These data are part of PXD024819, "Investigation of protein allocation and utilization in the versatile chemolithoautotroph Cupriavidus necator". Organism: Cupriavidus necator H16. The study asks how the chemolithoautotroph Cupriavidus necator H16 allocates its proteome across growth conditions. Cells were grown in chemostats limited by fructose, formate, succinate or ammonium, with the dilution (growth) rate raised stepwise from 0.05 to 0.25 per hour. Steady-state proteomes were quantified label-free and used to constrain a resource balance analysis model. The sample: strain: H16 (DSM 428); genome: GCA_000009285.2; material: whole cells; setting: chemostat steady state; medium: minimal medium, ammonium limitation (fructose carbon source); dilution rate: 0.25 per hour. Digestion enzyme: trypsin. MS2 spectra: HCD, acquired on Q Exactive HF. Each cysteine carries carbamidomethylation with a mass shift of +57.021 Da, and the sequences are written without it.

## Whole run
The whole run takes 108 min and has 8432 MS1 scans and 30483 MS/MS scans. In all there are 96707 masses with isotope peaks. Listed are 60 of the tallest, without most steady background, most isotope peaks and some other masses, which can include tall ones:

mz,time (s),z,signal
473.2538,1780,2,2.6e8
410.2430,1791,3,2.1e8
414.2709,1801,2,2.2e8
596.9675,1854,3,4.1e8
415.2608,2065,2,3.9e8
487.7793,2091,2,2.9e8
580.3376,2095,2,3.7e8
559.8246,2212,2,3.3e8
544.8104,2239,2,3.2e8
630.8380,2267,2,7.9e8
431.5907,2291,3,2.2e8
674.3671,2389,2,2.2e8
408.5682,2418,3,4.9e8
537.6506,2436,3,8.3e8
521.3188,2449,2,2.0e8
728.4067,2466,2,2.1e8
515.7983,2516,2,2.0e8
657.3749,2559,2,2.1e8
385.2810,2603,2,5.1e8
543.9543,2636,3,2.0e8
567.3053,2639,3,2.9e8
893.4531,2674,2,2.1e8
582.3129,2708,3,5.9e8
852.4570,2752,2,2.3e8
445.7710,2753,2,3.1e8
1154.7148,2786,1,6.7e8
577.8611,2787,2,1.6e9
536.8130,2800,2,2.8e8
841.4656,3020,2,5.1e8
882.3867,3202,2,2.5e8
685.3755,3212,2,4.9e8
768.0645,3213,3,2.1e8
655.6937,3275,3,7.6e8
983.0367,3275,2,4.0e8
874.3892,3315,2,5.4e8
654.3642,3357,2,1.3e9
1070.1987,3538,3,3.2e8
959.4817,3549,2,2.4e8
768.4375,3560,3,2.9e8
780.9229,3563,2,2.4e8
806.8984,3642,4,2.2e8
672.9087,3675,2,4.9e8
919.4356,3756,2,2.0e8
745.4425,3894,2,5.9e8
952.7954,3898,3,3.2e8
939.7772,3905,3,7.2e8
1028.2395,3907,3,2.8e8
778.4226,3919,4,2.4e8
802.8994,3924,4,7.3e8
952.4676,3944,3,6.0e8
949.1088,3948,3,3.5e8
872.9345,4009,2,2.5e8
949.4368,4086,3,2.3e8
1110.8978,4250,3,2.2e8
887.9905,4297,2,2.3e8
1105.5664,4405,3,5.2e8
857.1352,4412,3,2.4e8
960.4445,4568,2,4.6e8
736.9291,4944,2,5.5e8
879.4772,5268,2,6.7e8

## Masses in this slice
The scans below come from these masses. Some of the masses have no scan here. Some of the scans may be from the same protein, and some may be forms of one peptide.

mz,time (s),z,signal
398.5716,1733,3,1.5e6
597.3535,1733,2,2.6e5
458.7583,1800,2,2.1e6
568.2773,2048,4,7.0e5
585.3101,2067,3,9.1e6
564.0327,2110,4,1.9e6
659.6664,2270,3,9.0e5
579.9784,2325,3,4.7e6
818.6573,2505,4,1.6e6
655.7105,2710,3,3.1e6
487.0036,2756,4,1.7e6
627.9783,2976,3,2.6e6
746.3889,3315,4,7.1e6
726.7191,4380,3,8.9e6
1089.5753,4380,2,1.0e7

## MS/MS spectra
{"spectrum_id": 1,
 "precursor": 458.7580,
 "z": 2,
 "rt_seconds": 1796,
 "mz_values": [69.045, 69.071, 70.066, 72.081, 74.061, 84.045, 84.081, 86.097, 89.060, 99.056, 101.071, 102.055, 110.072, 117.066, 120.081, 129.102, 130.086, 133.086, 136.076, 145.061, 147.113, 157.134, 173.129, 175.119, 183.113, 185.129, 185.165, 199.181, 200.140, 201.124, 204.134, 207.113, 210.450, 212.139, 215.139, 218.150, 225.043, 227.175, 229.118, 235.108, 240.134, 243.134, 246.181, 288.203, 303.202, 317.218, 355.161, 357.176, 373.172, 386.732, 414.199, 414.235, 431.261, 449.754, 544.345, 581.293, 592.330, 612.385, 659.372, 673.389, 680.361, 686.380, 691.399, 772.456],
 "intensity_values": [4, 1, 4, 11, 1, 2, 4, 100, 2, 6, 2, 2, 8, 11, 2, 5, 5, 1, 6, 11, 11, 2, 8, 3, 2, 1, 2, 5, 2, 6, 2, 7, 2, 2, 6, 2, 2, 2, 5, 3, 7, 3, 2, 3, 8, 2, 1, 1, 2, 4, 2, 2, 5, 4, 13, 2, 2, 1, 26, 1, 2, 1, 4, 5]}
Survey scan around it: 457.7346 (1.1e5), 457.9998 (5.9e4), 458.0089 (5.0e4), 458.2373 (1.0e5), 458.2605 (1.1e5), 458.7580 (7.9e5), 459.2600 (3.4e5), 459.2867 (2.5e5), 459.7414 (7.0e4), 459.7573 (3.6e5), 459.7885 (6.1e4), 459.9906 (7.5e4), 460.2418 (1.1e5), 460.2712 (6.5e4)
Fragment annotation: 72.081 (immonium V), 84.045 (immonium Q-NH3), 84.081 (immonium K-NH3), 86.097 (immonium L/I), 101.071 (immonium Q), 117.066 (a2+), 129.102 (y1-H2O+), 130.086 (y1-NH3+), 145.061 (b2+), 147.113 (y1+), 173.129 (int(SL-CO)), 183.113 (int(SL-H2O)), 201.124 (int(SL)), 229.118 (int(LD)), 240.134 (b3-H2O+), 246.181 (y2+), 303.202 (y3+), 355.161 (b4-H2O+), 357.176 (int(DLQ)), 373.172 (b4+), 386.732 (y7++), 414.199 (int(DLQG)), 414.235 (y4-NH3+), 431.261 (y4+), 449.754 (precursor-H2O++), 544.345 (y5+), 659.372 (y6+), 772.456 (y7+)
Likeliest peptide: GSLDLQGVK - confident, 99%

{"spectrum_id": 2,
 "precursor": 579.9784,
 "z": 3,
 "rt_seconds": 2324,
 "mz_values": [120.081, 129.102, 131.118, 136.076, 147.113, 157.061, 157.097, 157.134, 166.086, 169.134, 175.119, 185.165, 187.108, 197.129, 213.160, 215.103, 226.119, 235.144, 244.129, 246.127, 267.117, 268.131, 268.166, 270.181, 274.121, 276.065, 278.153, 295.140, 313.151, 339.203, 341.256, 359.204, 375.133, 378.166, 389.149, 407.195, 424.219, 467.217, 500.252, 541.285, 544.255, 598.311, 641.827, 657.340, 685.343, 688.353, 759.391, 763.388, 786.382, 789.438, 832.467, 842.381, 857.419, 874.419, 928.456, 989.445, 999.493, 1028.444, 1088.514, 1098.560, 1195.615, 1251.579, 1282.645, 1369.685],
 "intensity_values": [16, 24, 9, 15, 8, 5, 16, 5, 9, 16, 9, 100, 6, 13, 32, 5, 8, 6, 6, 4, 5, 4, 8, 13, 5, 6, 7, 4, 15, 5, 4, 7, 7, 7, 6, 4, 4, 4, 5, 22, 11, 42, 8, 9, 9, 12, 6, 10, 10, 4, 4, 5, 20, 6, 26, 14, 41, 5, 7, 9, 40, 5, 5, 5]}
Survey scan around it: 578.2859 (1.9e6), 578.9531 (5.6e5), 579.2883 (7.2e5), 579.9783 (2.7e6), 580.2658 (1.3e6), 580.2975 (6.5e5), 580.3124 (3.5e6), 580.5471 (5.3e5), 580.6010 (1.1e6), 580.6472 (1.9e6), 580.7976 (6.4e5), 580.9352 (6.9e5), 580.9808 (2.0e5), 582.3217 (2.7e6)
Fragment annotation: 129.102 (y1-H2O+), 147.113 (y1+), 157.097 (int(VG)), 169.134 (int(PV-CO)), 185.165 (a2+), 187.108 (int(VS)), 197.129 (int(PV)), 213.160 (b2+), 226.119 (int(GVS-H2O)), 244.129 (int(GVS)), 268.166 (int(PVA)), 270.181 (b3+), 278.153 (y2+), 339.203 (int(PVAA)), 407.195 (y3+), 500.252 (y9++), 544.255 (y4+), 598.311 (y11++), 641.827 (y12++), 657.340 (y5+), 685.343 (y13++), 763.388 (y15++), 786.382 (y6+), 857.419 (y7+), 928.456 (y8+), 999.493 (y9+), 1098.560 (y10+), 1195.615 (y11+), 1282.645 (y12+), 1369.685 (y13+)
Likeliest peptide: LVGVSSPVAAAELHEMK - confident, 99%

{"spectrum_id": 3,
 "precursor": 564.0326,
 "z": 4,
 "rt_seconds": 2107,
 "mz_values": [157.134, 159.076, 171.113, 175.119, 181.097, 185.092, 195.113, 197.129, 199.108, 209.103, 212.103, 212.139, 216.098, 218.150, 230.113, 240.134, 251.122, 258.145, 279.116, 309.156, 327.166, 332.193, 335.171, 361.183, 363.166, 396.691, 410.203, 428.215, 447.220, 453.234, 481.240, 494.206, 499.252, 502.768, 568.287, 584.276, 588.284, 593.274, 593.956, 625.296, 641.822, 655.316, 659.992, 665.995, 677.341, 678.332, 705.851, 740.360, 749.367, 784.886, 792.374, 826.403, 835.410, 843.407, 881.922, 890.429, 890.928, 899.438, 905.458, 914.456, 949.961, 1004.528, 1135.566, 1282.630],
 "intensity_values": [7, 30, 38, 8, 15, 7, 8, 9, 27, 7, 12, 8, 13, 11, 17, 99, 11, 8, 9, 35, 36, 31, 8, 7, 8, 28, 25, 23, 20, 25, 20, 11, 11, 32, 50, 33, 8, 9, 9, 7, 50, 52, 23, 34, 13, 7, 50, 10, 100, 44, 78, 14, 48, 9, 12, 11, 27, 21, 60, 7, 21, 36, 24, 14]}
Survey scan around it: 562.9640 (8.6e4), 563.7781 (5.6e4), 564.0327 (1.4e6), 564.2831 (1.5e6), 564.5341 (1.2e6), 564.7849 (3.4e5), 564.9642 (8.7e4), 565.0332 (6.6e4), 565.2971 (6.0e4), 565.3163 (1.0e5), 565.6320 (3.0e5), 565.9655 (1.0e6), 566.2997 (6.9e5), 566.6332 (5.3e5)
Fragment annotation: 159.076 (b2+), 171.113 (int(PT-CO)), 181.097 (int(PT-H2O)), 197.129 (int(VP)), 199.108 (int(PT)), 209.103 (int(HA)), 212.103 (int(TQ-H2O)), 216.098 (int(ASG)), 218.150 (y2+), 230.113 (int(TQ)), 240.134 (b3-H2O+), 251.122 (int(FM-CO)), 258.145 (b3+), 279.116 (int(FM)), 309.156 (int(PTQ-H2O)), 327.166 (int(PTQ)), 332.193 (y3+), 363.166 (int(SGAF)), 396.691 (y7++), 428.215 (y11+++), 447.220 (y4+), 453.234 (y8++), 499.252 (int(PTQTA)), 502.768 (y9++), 568.287 (y10++), 584.276 (y5+), 641.822 (y11++), 655.316 (y6+), 665.995 (y19+++), 677.341 (y12++), 705.851 (y13++), 740.360 (y14-H2O++), 749.367 (y14++), 784.886 (y15++), 792.374 (y7+), 890.429 (y17-H2O++), 890.928 (y17-NH3++), 899.438 (y17++), 905.458 (y8+), 949.961 (y18++), 1004.528 (y9+), 1135.566 (y10+), 1282.630 (y11+)
Likeliest peptide: GTVPTQTASGAFMVLHAHDNAK - confident, 99%

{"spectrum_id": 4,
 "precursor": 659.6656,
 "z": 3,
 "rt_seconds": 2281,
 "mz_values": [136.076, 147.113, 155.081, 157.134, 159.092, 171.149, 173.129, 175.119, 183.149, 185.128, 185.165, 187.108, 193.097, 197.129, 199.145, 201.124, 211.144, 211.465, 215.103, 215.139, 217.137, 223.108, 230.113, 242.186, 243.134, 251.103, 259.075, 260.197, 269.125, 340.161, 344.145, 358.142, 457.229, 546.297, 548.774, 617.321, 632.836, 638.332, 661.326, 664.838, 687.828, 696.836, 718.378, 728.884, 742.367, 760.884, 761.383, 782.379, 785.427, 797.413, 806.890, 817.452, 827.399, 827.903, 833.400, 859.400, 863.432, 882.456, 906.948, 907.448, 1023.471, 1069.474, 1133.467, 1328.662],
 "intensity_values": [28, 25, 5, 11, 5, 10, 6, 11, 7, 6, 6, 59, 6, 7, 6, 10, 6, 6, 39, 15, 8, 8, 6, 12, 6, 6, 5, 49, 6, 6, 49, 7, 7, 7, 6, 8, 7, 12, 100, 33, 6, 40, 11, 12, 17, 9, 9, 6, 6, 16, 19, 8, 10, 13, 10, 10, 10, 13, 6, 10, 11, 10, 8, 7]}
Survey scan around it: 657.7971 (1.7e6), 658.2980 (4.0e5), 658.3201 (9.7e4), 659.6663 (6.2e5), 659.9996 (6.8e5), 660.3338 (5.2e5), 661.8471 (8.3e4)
Fragment annotation: 136.076 (immonium Y), 147.113 (y1+), 187.108 (a2+), 215.103 (b2+), 242.186 (y2-H2O+), 260.197 (y2+), 344.145 (b3+), 457.229 (b4+), 548.774 (b10++), 638.332 (precursor-CH4SO+++), 664.838 (y12-CH4SO++), 687.828 (y12-H2O++), 696.836 (y12++), 718.378 (y6-CH4SO+), 728.884 (y13-CH4SO++), 760.884 (y13++), 761.383 (y13++ 13C), 782.379 (y6+), 817.452 (y7-CH4SO+), 859.400 (b15++), 863.432 (y7-H2O+), 1328.662 (y12-CH4SO+)
Likeliest peptide: DVELKPGGYHVM(ox)LM(ox)DLK - confident, 99%

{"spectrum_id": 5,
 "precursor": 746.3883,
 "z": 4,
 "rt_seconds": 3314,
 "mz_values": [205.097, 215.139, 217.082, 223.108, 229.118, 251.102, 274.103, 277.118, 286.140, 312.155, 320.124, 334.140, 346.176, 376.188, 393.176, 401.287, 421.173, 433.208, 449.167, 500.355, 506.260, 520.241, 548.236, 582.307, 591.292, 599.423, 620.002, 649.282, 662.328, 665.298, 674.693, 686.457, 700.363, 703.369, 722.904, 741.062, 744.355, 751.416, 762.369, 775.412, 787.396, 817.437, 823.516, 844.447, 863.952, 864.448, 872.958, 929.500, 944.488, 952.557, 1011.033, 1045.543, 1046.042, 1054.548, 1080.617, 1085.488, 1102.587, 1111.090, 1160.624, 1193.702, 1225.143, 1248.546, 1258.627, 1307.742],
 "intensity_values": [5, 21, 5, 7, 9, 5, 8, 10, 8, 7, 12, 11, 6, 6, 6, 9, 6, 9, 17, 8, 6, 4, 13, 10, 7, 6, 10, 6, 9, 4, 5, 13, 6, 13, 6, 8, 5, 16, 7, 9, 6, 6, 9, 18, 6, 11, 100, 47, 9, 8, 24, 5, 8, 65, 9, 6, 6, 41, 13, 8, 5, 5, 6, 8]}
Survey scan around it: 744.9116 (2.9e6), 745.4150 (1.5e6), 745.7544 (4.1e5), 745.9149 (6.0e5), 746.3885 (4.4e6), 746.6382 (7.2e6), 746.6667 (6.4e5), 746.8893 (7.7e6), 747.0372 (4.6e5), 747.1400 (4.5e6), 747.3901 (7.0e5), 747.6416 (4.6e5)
Fragment annotation: 205.097 (int(GF)), 215.139 (b2+), 217.082 (int(TN(deam))), 223.108 (int(SY-CO)), 229.118 (int(EV)), 251.102 (int(SY)), 274.103 (int(TN(deam)G)), 277.118 (int(FE)), 312.155 (b3-H2O+), 320.124 (int(N(deam)GF)), 334.140 (int(GFE)), 376.188 (int(FEV)), 401.287 (y3+), 421.173 (int(TN(deam)GF)), 433.208 (int(GFEV)), 449.167 (int(N(deam)GFE)), 500.355 (y4+), 582.307 (y16+++), 599.423 (y5+), 620.002 (y17+++), 686.457 (y6+), 703.369 (y19+++), 722.904 (y12++), 741.062 (y20+++), 744.355 (b7-H2O+), 751.416 (y13++), 762.369 (b7+), 823.516 (y7+), 844.447 (y15++), 863.952 (y16-H2O++), 864.448 (y16-NH3++), 872.958 (y16++), 929.500 (y17++), 952.557 (y8+), 1011.033 (y18++), 1045.543 (y19-H2O++), 1046.042 (y19-NH3++), 1054.548 (y19++), 1080.617 (y9+), 1102.587 (y20-NH3++), 1111.090 (y20++), 1160.624 (y21++), 1193.702 (y10+), 1225.143 (y22++), 1307.742 (y11+)
Likeliest peptide: LTN(deam)GFEVISYIGGEGHNLQEHSVVLIR - confident, 98%

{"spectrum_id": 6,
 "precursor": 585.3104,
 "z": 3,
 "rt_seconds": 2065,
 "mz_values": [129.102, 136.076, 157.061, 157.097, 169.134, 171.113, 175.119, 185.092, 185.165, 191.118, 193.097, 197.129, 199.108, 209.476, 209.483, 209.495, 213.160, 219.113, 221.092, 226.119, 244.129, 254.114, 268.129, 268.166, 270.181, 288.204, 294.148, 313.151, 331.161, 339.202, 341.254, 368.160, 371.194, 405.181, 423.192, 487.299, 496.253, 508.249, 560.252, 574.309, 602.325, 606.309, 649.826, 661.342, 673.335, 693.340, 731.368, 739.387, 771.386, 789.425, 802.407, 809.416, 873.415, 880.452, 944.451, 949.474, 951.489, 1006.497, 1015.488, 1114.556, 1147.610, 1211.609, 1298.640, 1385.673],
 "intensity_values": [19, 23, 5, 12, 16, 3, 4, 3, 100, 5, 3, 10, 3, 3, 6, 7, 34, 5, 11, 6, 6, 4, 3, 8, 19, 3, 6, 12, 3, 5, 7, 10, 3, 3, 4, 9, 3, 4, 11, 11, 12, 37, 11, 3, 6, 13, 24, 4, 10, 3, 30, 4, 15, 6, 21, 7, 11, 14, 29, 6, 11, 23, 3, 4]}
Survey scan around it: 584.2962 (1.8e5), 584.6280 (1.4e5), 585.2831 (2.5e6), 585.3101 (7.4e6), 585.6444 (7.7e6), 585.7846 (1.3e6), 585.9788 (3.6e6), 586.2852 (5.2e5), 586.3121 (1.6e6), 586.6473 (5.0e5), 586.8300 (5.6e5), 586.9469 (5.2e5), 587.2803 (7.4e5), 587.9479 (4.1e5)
Compared with scan 2, this peptide measures about 16.00 Da heavier. The peaks in common include scan 2's b2+ and b3+. Moved by the same mass: that scan's y2+ to 294.148, y3+ to 423.192, y4+ to 560.252, y5+ to 673.335, y7+ to 873.415.
Fragment annotation: 129.102 (y1-H2O+), 157.097 (int(VG)), 169.134 (int(PV-CO)), 171.113 (int(VA)), 185.092 (int(SP)), 185.165 (a2+), 197.129 (int(PV)), 213.160 (b2+), 226.119 (int(GVS-H2O)), 244.129 (int(GVS)), 268.166 (int(PVA)), 270.181 (b3+), 294.148 (y2+), 331.161 (int(GVSS)), 339.202 (int(PVAA)), 371.194 (int(VSSP)), 405.181 (y3-H2O+), 423.192 (y3+), 496.253 (y4-CH4SO+), 508.249 (y9++), 560.252 (y4+), 574.309 (y11-CH4SO++), 606.309 (y11++), 649.826 (y12++), 661.342 (y13-CH4SO++), 673.335 (y5+), 693.340 (y13++), 739.387 (y15-CH4SO++), 771.386 (y15++), 809.416 (y7-CH4SO+), 873.415 (y7+), 880.452 (y8-CH4SO+), 944.451 (y8+), 951.489 (y9-CH4SO+), 1015.488 (y9+), 1114.556 (y10+), 1147.610 (y11-CH4SO+), 1211.609 (y11+), 1298.640 (y12+), 1385.673 (y13+)
Likeliest peptide: LVGVSSPVAAAELHEM(ox)K - confident, 99%
Probably mixed in: YGFAEDAQIR, 2+, precursor 585.28. Ions: 175.119 (y1+), 221.092 (b2+), 288.204 (y2+), 368.160 (b3+), 487.299 (y4+), 602.325 (y5+), 731.368 (y6+), 802.407 (y7+), 949.474 (y8+), 1006.497 (y9+)

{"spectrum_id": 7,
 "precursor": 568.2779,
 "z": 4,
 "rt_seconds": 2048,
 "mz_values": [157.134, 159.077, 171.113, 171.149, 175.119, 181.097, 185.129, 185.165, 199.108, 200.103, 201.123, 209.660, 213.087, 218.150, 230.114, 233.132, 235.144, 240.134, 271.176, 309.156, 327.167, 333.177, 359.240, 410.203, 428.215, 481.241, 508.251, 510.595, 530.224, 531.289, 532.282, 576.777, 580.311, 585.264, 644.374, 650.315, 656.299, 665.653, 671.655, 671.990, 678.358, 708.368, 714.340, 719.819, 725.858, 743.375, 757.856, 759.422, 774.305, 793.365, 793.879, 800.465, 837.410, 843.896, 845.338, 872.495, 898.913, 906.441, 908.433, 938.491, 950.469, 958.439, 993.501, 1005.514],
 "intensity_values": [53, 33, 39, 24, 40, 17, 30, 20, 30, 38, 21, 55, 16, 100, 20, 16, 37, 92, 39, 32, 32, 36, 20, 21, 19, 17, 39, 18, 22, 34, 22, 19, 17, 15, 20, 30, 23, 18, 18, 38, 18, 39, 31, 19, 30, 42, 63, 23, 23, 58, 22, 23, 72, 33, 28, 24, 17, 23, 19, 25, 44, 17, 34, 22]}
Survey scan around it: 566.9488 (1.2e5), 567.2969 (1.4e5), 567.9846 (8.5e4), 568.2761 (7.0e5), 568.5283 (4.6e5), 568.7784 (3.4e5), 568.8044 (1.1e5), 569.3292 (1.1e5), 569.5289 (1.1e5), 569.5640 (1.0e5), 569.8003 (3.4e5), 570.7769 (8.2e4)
Fragment annotation: 159.077 (b2+), 201.123 (y2-NH3+), 218.150 (y2+), 240.134 (b3-H2O+), 309.156 (int(PTQ-H2O)), 327.167 (int(PTQ)), 333.177 (y3+), 576.777 (y10++), 585.264 (y5+), 650.315 (y11++), 656.299 (y6+), 671.655 (y19+++), 671.990 (y19+++ 13C), 714.340 (y13++), 725.858 (y14-CH4SO++), 757.856 (y14++), 793.365 (y7+), 843.896 (y16++), 906.441 (y8+), 1005.514 (y9+)
Likeliest peptide: GTVPTQTASGAFM(ox)VLHAHDDAK - confident, 99%
Probably mixed in: AAGVETVAFDR, 2+, precursor 568.29. Ions: 175.119 (y1+), 200.103 (b3+), 428.215 (b5+), 508.251 (y4+), 708.368 (y6+), 837.410 (y7+), 993.501 (y9+)

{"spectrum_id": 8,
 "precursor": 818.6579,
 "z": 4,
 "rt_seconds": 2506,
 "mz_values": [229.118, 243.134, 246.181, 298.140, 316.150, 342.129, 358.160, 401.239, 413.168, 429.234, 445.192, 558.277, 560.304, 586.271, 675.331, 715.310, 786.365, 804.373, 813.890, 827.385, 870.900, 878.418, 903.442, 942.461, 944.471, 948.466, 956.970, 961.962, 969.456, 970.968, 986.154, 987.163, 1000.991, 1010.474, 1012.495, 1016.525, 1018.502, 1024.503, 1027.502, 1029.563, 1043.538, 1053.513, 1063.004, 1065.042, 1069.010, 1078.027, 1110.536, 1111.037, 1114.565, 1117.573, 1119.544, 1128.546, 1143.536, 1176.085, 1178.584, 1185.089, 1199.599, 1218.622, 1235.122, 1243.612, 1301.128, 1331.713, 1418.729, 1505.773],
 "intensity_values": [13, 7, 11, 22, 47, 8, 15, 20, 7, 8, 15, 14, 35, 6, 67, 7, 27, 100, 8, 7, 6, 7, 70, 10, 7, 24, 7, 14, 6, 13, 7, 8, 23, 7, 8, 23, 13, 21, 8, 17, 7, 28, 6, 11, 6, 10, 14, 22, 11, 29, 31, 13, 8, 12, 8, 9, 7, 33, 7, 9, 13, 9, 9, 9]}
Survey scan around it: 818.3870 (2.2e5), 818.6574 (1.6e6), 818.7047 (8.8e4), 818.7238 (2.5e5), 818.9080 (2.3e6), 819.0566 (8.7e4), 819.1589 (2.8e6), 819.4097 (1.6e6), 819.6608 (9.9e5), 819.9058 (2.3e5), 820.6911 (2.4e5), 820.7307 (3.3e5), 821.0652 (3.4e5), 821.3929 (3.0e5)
Fragment annotation: 229.118 (int(DI)), 243.134 (int(IE)), 246.181 (y2+), 298.140 (b3-H2O+), 316.150 (b3+), 358.160 (int(DIE)), 401.239 (a4+), 429.234 (b4+), 445.192 (int(SDIE)), 558.277 (b5+), 560.304 (y5+), 675.331 (y6+), 786.365 (y7-H2O+), 804.373 (y7+), 903.442 (y8+), 948.466 (y26+++), 986.154 (y27+++), 1000.991 (y19++), 1016.525 (y9+), 1018.502 (b19-H2O++), 1024.503 (y28+++), 1027.502 (b19++), 1053.513 (y29+++), 1065.042 (y20++), 1069.010 (b20-H2O++), 1078.027 (b20++), 1114.565 (y21++), 1117.573 (y10+), 1119.544 (b21-H2O++), 1128.546 (b21++), 1143.536 (b10+), 1176.085 (b22-H2O++), 1185.089 (b22++), 1218.622 (y11+), 1243.612 (y23++), 1301.128 (y24++), 1331.713 (y12+), 1418.729 (y13+), 1505.773 (y14+)
Likeliest peptide: LSDIELDEEVKPSSSHSSLTTLVEN(deam)GQEVK - confident, 99%

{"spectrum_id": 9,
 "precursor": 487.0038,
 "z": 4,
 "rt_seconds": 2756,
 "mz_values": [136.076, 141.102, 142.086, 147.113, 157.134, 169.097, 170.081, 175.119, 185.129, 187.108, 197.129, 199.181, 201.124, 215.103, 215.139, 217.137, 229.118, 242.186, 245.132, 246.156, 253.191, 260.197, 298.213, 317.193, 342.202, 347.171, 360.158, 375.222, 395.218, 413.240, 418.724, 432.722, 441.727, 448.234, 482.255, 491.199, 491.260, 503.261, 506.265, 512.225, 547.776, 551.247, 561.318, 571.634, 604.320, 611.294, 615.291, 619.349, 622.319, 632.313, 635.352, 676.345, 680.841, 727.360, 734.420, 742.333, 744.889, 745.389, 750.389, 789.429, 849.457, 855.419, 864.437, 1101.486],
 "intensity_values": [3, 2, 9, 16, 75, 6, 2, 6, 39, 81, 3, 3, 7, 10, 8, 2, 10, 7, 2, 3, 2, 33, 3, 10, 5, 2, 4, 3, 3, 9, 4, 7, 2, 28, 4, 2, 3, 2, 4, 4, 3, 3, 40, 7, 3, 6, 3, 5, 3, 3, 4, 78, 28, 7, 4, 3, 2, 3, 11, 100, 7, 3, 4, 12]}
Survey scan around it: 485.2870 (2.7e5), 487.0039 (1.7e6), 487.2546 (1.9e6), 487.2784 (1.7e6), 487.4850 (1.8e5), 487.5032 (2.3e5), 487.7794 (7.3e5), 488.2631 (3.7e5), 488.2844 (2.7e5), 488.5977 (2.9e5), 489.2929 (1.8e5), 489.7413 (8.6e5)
Compared with scan 4, this peptide measures about 31.99 Da lighter. Recurring here: scan 4's b2+, y1+ and y2+. Shifted by that mass, divided by the ion's charge: scan 4's y6+ to 750.389, y12++ to 680.841, y13++ to 744.889.
Fragment annotation: 136.076 (immonium Y), 147.113 (y1+), 187.108 (a2+), 215.103 (b2+), 242.186 (y2-H2O+), 260.197 (y2+), 342.202 (int(VEL)), 360.158 (int(LMD)), 375.222 (y3+), 491.199 (int(MLMD)), 506.265 (y4+), 512.225 (int(PGGYH)), 611.294 (int(PGGYHV)), 619.349 (y5+), 632.313 (y11++), 680.841 (y12++), 744.889 (y13++), 745.389 (y13++ 13C), 750.389 (y6+), 849.457 (y7+)
Likeliest peptide: DVELKPGGYHVMLMDLK - confident, 99%
Probably mixed in: AIIDIMAAR, 2+, precursor 487.28. Ions: 175.119 (y1+), 185.129 (b2+), 246.156 (y2+), 298.213 (b3+), 317.193 (y3+), 413.240 (b4+), 448.234 (y4+), 561.318 (y5+), 676.345 (y6+), 789.429 (y7+)

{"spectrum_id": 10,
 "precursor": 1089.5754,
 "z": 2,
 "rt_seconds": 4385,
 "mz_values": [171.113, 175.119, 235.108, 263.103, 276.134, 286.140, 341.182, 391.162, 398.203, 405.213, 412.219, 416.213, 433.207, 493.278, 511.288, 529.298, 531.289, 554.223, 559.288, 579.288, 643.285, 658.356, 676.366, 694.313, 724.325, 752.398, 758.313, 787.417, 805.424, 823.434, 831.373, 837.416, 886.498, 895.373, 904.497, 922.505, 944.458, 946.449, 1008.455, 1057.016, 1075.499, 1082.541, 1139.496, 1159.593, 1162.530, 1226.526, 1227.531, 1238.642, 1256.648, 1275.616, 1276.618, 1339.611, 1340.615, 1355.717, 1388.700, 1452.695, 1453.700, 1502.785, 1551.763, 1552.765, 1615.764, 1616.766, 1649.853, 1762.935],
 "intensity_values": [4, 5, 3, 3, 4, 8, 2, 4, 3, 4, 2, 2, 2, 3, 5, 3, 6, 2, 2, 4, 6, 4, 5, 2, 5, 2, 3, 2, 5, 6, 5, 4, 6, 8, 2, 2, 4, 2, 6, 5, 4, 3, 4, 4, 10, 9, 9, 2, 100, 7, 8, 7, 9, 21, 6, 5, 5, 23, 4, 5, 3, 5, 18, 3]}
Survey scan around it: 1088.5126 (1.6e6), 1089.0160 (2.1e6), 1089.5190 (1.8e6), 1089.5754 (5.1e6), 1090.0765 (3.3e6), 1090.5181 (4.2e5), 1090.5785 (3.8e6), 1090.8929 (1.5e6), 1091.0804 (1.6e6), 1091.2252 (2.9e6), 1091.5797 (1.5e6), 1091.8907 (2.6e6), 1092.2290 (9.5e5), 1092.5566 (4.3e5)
Fragment annotation: 171.113 (b2+), 175.119 (y1+), 398.203 (b5-H2O+), 405.213 (int(GSLF)), 416.213 (b5+), 511.288 (b6-H2O+), 529.298 (b6+), 531.289 (y5+), 658.356 (b7-H2O+), 676.366 (b7+), 805.424 (b8-H2O+), 823.434 (b8+), 886.498 (y8+), 904.497 (b9-H2O+), 922.505 (b9+), 1159.593 (y11+), 1238.642 (y12-H2O+), 1256.648 (y12+), 1355.717 (y13+), 1502.785 (y14+), 1649.853 (y15+), 1762.935 (y16+)
Likeliest peptide: AVTGSLFFVPSADLLEGLADR - confident, 99%

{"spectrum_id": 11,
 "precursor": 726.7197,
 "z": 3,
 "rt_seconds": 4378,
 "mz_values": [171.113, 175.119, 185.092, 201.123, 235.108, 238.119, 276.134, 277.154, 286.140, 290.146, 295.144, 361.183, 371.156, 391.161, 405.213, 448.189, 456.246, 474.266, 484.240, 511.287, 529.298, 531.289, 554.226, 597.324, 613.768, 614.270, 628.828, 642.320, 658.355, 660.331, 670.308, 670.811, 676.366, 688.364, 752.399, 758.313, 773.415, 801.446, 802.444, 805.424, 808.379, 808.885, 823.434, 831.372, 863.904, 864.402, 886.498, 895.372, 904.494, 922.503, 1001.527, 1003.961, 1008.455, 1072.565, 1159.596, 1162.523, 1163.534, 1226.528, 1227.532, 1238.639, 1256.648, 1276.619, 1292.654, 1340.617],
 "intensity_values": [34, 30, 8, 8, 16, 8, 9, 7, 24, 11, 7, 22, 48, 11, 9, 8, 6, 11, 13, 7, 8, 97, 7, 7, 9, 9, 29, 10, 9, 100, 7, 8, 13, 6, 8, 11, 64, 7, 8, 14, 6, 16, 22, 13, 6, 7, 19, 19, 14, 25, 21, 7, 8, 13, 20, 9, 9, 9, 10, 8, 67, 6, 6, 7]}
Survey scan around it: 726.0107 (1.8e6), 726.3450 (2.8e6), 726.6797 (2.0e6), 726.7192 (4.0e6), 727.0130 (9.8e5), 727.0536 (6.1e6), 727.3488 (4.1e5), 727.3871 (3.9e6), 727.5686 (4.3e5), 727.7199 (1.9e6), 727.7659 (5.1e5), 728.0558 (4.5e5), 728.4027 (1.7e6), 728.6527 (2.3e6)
The same neutral mass as scan 10, in a different charge state and at about the same time. The peaks in common include scan 10's b7+, b8+, b9+, y1+, y5+, y8+, y11+ and y12+.
Fragment annotation: 171.113 (b2+), 175.119 (y1+), 185.092 (int(PS)), 201.123 (int(VT)), 290.146 (y2+), 295.144 (int(FF)), 361.183 (y3+), 371.156 (int(PSAD)), 405.213 (int(GSLF)), 474.266 (y4+), 484.240 (int(PSADL)), 511.287 (b6-H2O+), 529.298 (b6+), 531.289 (y5+), 597.324 (int(PSADLL)), 628.828 (y12++), 642.320 (y6-H2O+), 658.355 (b7-H2O+), 660.331 (y6+), 676.366 (b7+), 773.415 (y7+), 805.424 (b8-H2O+), 823.434 (b8+), 886.498 (y8+), 904.494 (b9-H2O+), 922.503 (b9+), 1001.527 (y9+), 1072.565 (y10+), 1159.596 (y11+), 1238.639 (y12-H2O+), 1256.648 (y12+), 1292.654 (b13+)
Likeliest peptide: AVTGSLFFVPSADLLEGLADR - confident, 99%
Probably mixed in: GIDFQYLLSMIHDSFM(ox)SR, 3+, precursor 726.01. Ions: 286.140 (b3+), 758.313 (y6+), 895.372 (y7+), 1008.455 (y8+), 1226.528 (y10+)

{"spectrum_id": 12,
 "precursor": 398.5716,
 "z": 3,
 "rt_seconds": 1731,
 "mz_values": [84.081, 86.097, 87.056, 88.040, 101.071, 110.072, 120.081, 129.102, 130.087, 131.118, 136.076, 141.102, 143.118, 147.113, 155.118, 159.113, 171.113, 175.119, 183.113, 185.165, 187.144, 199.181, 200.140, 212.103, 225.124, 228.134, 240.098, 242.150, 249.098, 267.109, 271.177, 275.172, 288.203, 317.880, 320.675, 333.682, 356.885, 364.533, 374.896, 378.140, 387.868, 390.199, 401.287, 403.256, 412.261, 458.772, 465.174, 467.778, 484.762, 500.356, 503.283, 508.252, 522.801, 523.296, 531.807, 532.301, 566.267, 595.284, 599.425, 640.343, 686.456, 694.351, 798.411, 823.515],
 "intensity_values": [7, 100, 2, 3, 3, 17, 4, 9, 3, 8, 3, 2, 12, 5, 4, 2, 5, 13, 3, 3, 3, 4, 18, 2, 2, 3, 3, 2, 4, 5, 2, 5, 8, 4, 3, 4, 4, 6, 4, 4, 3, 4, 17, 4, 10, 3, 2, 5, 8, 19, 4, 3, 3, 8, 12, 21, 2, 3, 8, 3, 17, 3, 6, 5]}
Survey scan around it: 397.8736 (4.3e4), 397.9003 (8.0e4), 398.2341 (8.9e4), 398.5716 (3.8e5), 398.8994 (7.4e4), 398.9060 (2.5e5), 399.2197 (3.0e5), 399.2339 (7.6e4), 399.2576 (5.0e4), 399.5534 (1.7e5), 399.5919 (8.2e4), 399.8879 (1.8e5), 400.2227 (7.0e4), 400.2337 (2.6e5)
Relative to scan 5, this peptide measures about 1788.83 Da lighter. The peaks in common include scan 5's y3+, y4+, y5+, y6+ and y7+.
Fragment annotation: 86.097 (immonium L/I), 101.071 (immonium Q), 110.072 (immonium H), 175.119 (y1+), 225.124 (b2-NH3+), 242.150 (b2+), 249.098 (int(EH-H2O)), 267.109 (int(EH)), 271.177 (y2-NH3+), 288.203 (y2+), 401.287 (y3+), 403.256 (y7-H2O++), 412.261 (y7++), 467.778 (y8-H2O++), 500.356 (y4+), 508.252 (b4+), 531.807 (y9-H2O++), 532.301 (y9-NH3++), 595.284 (b5+), 599.425 (y5+), 686.456 (y6+), 694.351 (b6+), 823.515 (y7+)
Likeliest peptide: LQEHSVVLIR - confident, 99%

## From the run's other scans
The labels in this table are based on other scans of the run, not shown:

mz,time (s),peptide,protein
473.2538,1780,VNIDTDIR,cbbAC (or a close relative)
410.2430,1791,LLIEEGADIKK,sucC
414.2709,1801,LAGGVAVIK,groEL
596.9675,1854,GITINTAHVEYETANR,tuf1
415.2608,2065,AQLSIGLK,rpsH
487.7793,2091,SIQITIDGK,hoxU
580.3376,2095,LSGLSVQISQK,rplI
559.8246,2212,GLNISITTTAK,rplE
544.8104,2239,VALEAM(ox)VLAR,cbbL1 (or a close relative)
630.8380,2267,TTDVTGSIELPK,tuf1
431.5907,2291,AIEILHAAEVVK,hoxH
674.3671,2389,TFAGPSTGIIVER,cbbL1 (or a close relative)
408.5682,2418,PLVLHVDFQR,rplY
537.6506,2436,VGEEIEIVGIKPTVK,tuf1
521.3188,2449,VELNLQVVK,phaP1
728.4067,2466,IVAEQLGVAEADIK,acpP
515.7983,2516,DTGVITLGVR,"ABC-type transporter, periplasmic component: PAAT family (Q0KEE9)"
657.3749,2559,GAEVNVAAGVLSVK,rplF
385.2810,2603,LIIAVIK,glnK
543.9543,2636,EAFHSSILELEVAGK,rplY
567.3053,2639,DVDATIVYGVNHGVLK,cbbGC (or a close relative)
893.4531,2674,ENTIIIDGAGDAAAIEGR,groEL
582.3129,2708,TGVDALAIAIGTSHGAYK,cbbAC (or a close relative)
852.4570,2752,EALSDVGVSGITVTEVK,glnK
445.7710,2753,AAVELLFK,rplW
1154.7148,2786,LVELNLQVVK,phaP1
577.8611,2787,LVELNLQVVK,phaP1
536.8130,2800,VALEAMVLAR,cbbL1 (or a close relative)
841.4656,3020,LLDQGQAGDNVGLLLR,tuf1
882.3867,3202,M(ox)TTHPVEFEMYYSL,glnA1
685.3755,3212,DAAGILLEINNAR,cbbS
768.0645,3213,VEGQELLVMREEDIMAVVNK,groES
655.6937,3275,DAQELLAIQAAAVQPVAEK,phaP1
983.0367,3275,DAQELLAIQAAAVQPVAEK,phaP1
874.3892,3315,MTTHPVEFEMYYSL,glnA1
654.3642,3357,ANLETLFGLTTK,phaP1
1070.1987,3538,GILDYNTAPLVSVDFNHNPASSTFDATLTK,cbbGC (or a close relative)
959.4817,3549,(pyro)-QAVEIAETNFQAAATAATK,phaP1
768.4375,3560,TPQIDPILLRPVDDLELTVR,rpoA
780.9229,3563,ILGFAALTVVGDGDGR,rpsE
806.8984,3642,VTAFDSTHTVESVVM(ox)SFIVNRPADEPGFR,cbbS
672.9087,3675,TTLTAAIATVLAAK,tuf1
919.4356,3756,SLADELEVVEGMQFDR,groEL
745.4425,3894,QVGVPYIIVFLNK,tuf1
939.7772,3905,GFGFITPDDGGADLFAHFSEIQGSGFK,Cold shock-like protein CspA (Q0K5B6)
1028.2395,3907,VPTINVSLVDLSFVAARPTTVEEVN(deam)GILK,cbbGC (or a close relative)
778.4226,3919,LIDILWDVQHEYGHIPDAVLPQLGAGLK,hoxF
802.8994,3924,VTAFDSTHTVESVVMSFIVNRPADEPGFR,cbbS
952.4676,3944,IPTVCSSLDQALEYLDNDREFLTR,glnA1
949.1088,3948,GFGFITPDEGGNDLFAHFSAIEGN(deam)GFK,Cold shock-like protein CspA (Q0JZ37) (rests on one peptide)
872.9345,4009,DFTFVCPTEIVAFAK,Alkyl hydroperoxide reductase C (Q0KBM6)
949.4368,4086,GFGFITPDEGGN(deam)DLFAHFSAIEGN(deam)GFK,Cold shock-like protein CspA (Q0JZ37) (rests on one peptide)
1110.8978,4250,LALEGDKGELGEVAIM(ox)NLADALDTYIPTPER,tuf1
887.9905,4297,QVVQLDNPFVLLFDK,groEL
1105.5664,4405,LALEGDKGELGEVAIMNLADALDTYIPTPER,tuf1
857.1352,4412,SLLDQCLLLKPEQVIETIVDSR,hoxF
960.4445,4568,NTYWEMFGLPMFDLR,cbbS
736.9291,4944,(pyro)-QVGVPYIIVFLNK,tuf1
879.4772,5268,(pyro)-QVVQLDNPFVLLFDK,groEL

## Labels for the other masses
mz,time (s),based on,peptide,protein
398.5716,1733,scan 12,LQEHSVVLIR,rpsL
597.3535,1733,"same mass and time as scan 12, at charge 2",LQEHSVVLIR,rpsL
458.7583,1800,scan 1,GSLDLQGVK,rpsL
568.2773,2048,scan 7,GTVPTQTASGAFM(ox)VLHAHDDAK,Copper chaperone PCu(A)C (Q0KF65) (or a close relative)
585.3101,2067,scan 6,LVGVSSPVAAAELHEM(ox)K,Copper chaperone PCu(A)C (Q0KF65)
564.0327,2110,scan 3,GTVPTQTASGAFMVLHAHDNAK,Copper chaperone PCu(A)C (Q0KF65)
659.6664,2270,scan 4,DVELKPGGYHVM(ox)LM(ox)DLK,Copper chaperone PCu(A)C (Q0KF65)
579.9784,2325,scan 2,LVGVSSPVAAAELHEMK,Copper chaperone PCu(A)C (Q0KF65)
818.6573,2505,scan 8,LSDIELDEEVKPSSSHSSLTTLVEN(deam)GQEVK,Dyp-type peroxidase (Q0K2N7)
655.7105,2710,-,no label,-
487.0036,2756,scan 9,DVELKPGGYHVMLMDLK,Copper chaperone PCu(A)C (Q0KF65)
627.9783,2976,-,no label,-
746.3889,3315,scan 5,LTN(deam)GFEVISYIGGEGHNLQEHSVVLIR,rpsL
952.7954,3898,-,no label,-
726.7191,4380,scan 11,AVTGSLFFVPSADLLEGLADR,Dyp-type peroxidase (Q0K2N7)
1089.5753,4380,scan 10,AVTGSLFFVPSADLLEGLADR,Dyp-type peroxidase (Q0K2N7)

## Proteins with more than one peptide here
- Scans 1, 5 and 12: 3 peptides of Small ribosomal subunit protein uS12 (rpsL, Q0K609). These scans cover residues 57-83 and 100-108 of its 125 residues.
- Scans 2, 3, 4, 6, 7 and 9: 4 peptides of Copper chaperone PCu(A)C (H16_A0204, Q0KF65). These scans cover residues 38-76 and 97-113 of its 162 residues. 1 of the peptides could also come from a close relative.
- Scans 8, 10 and 11: 2 peptides of Dyp-type peroxidase (H16_B0946, Q0K2N7). These scans cover residues 209-238 and 293-313 of its 318 residues.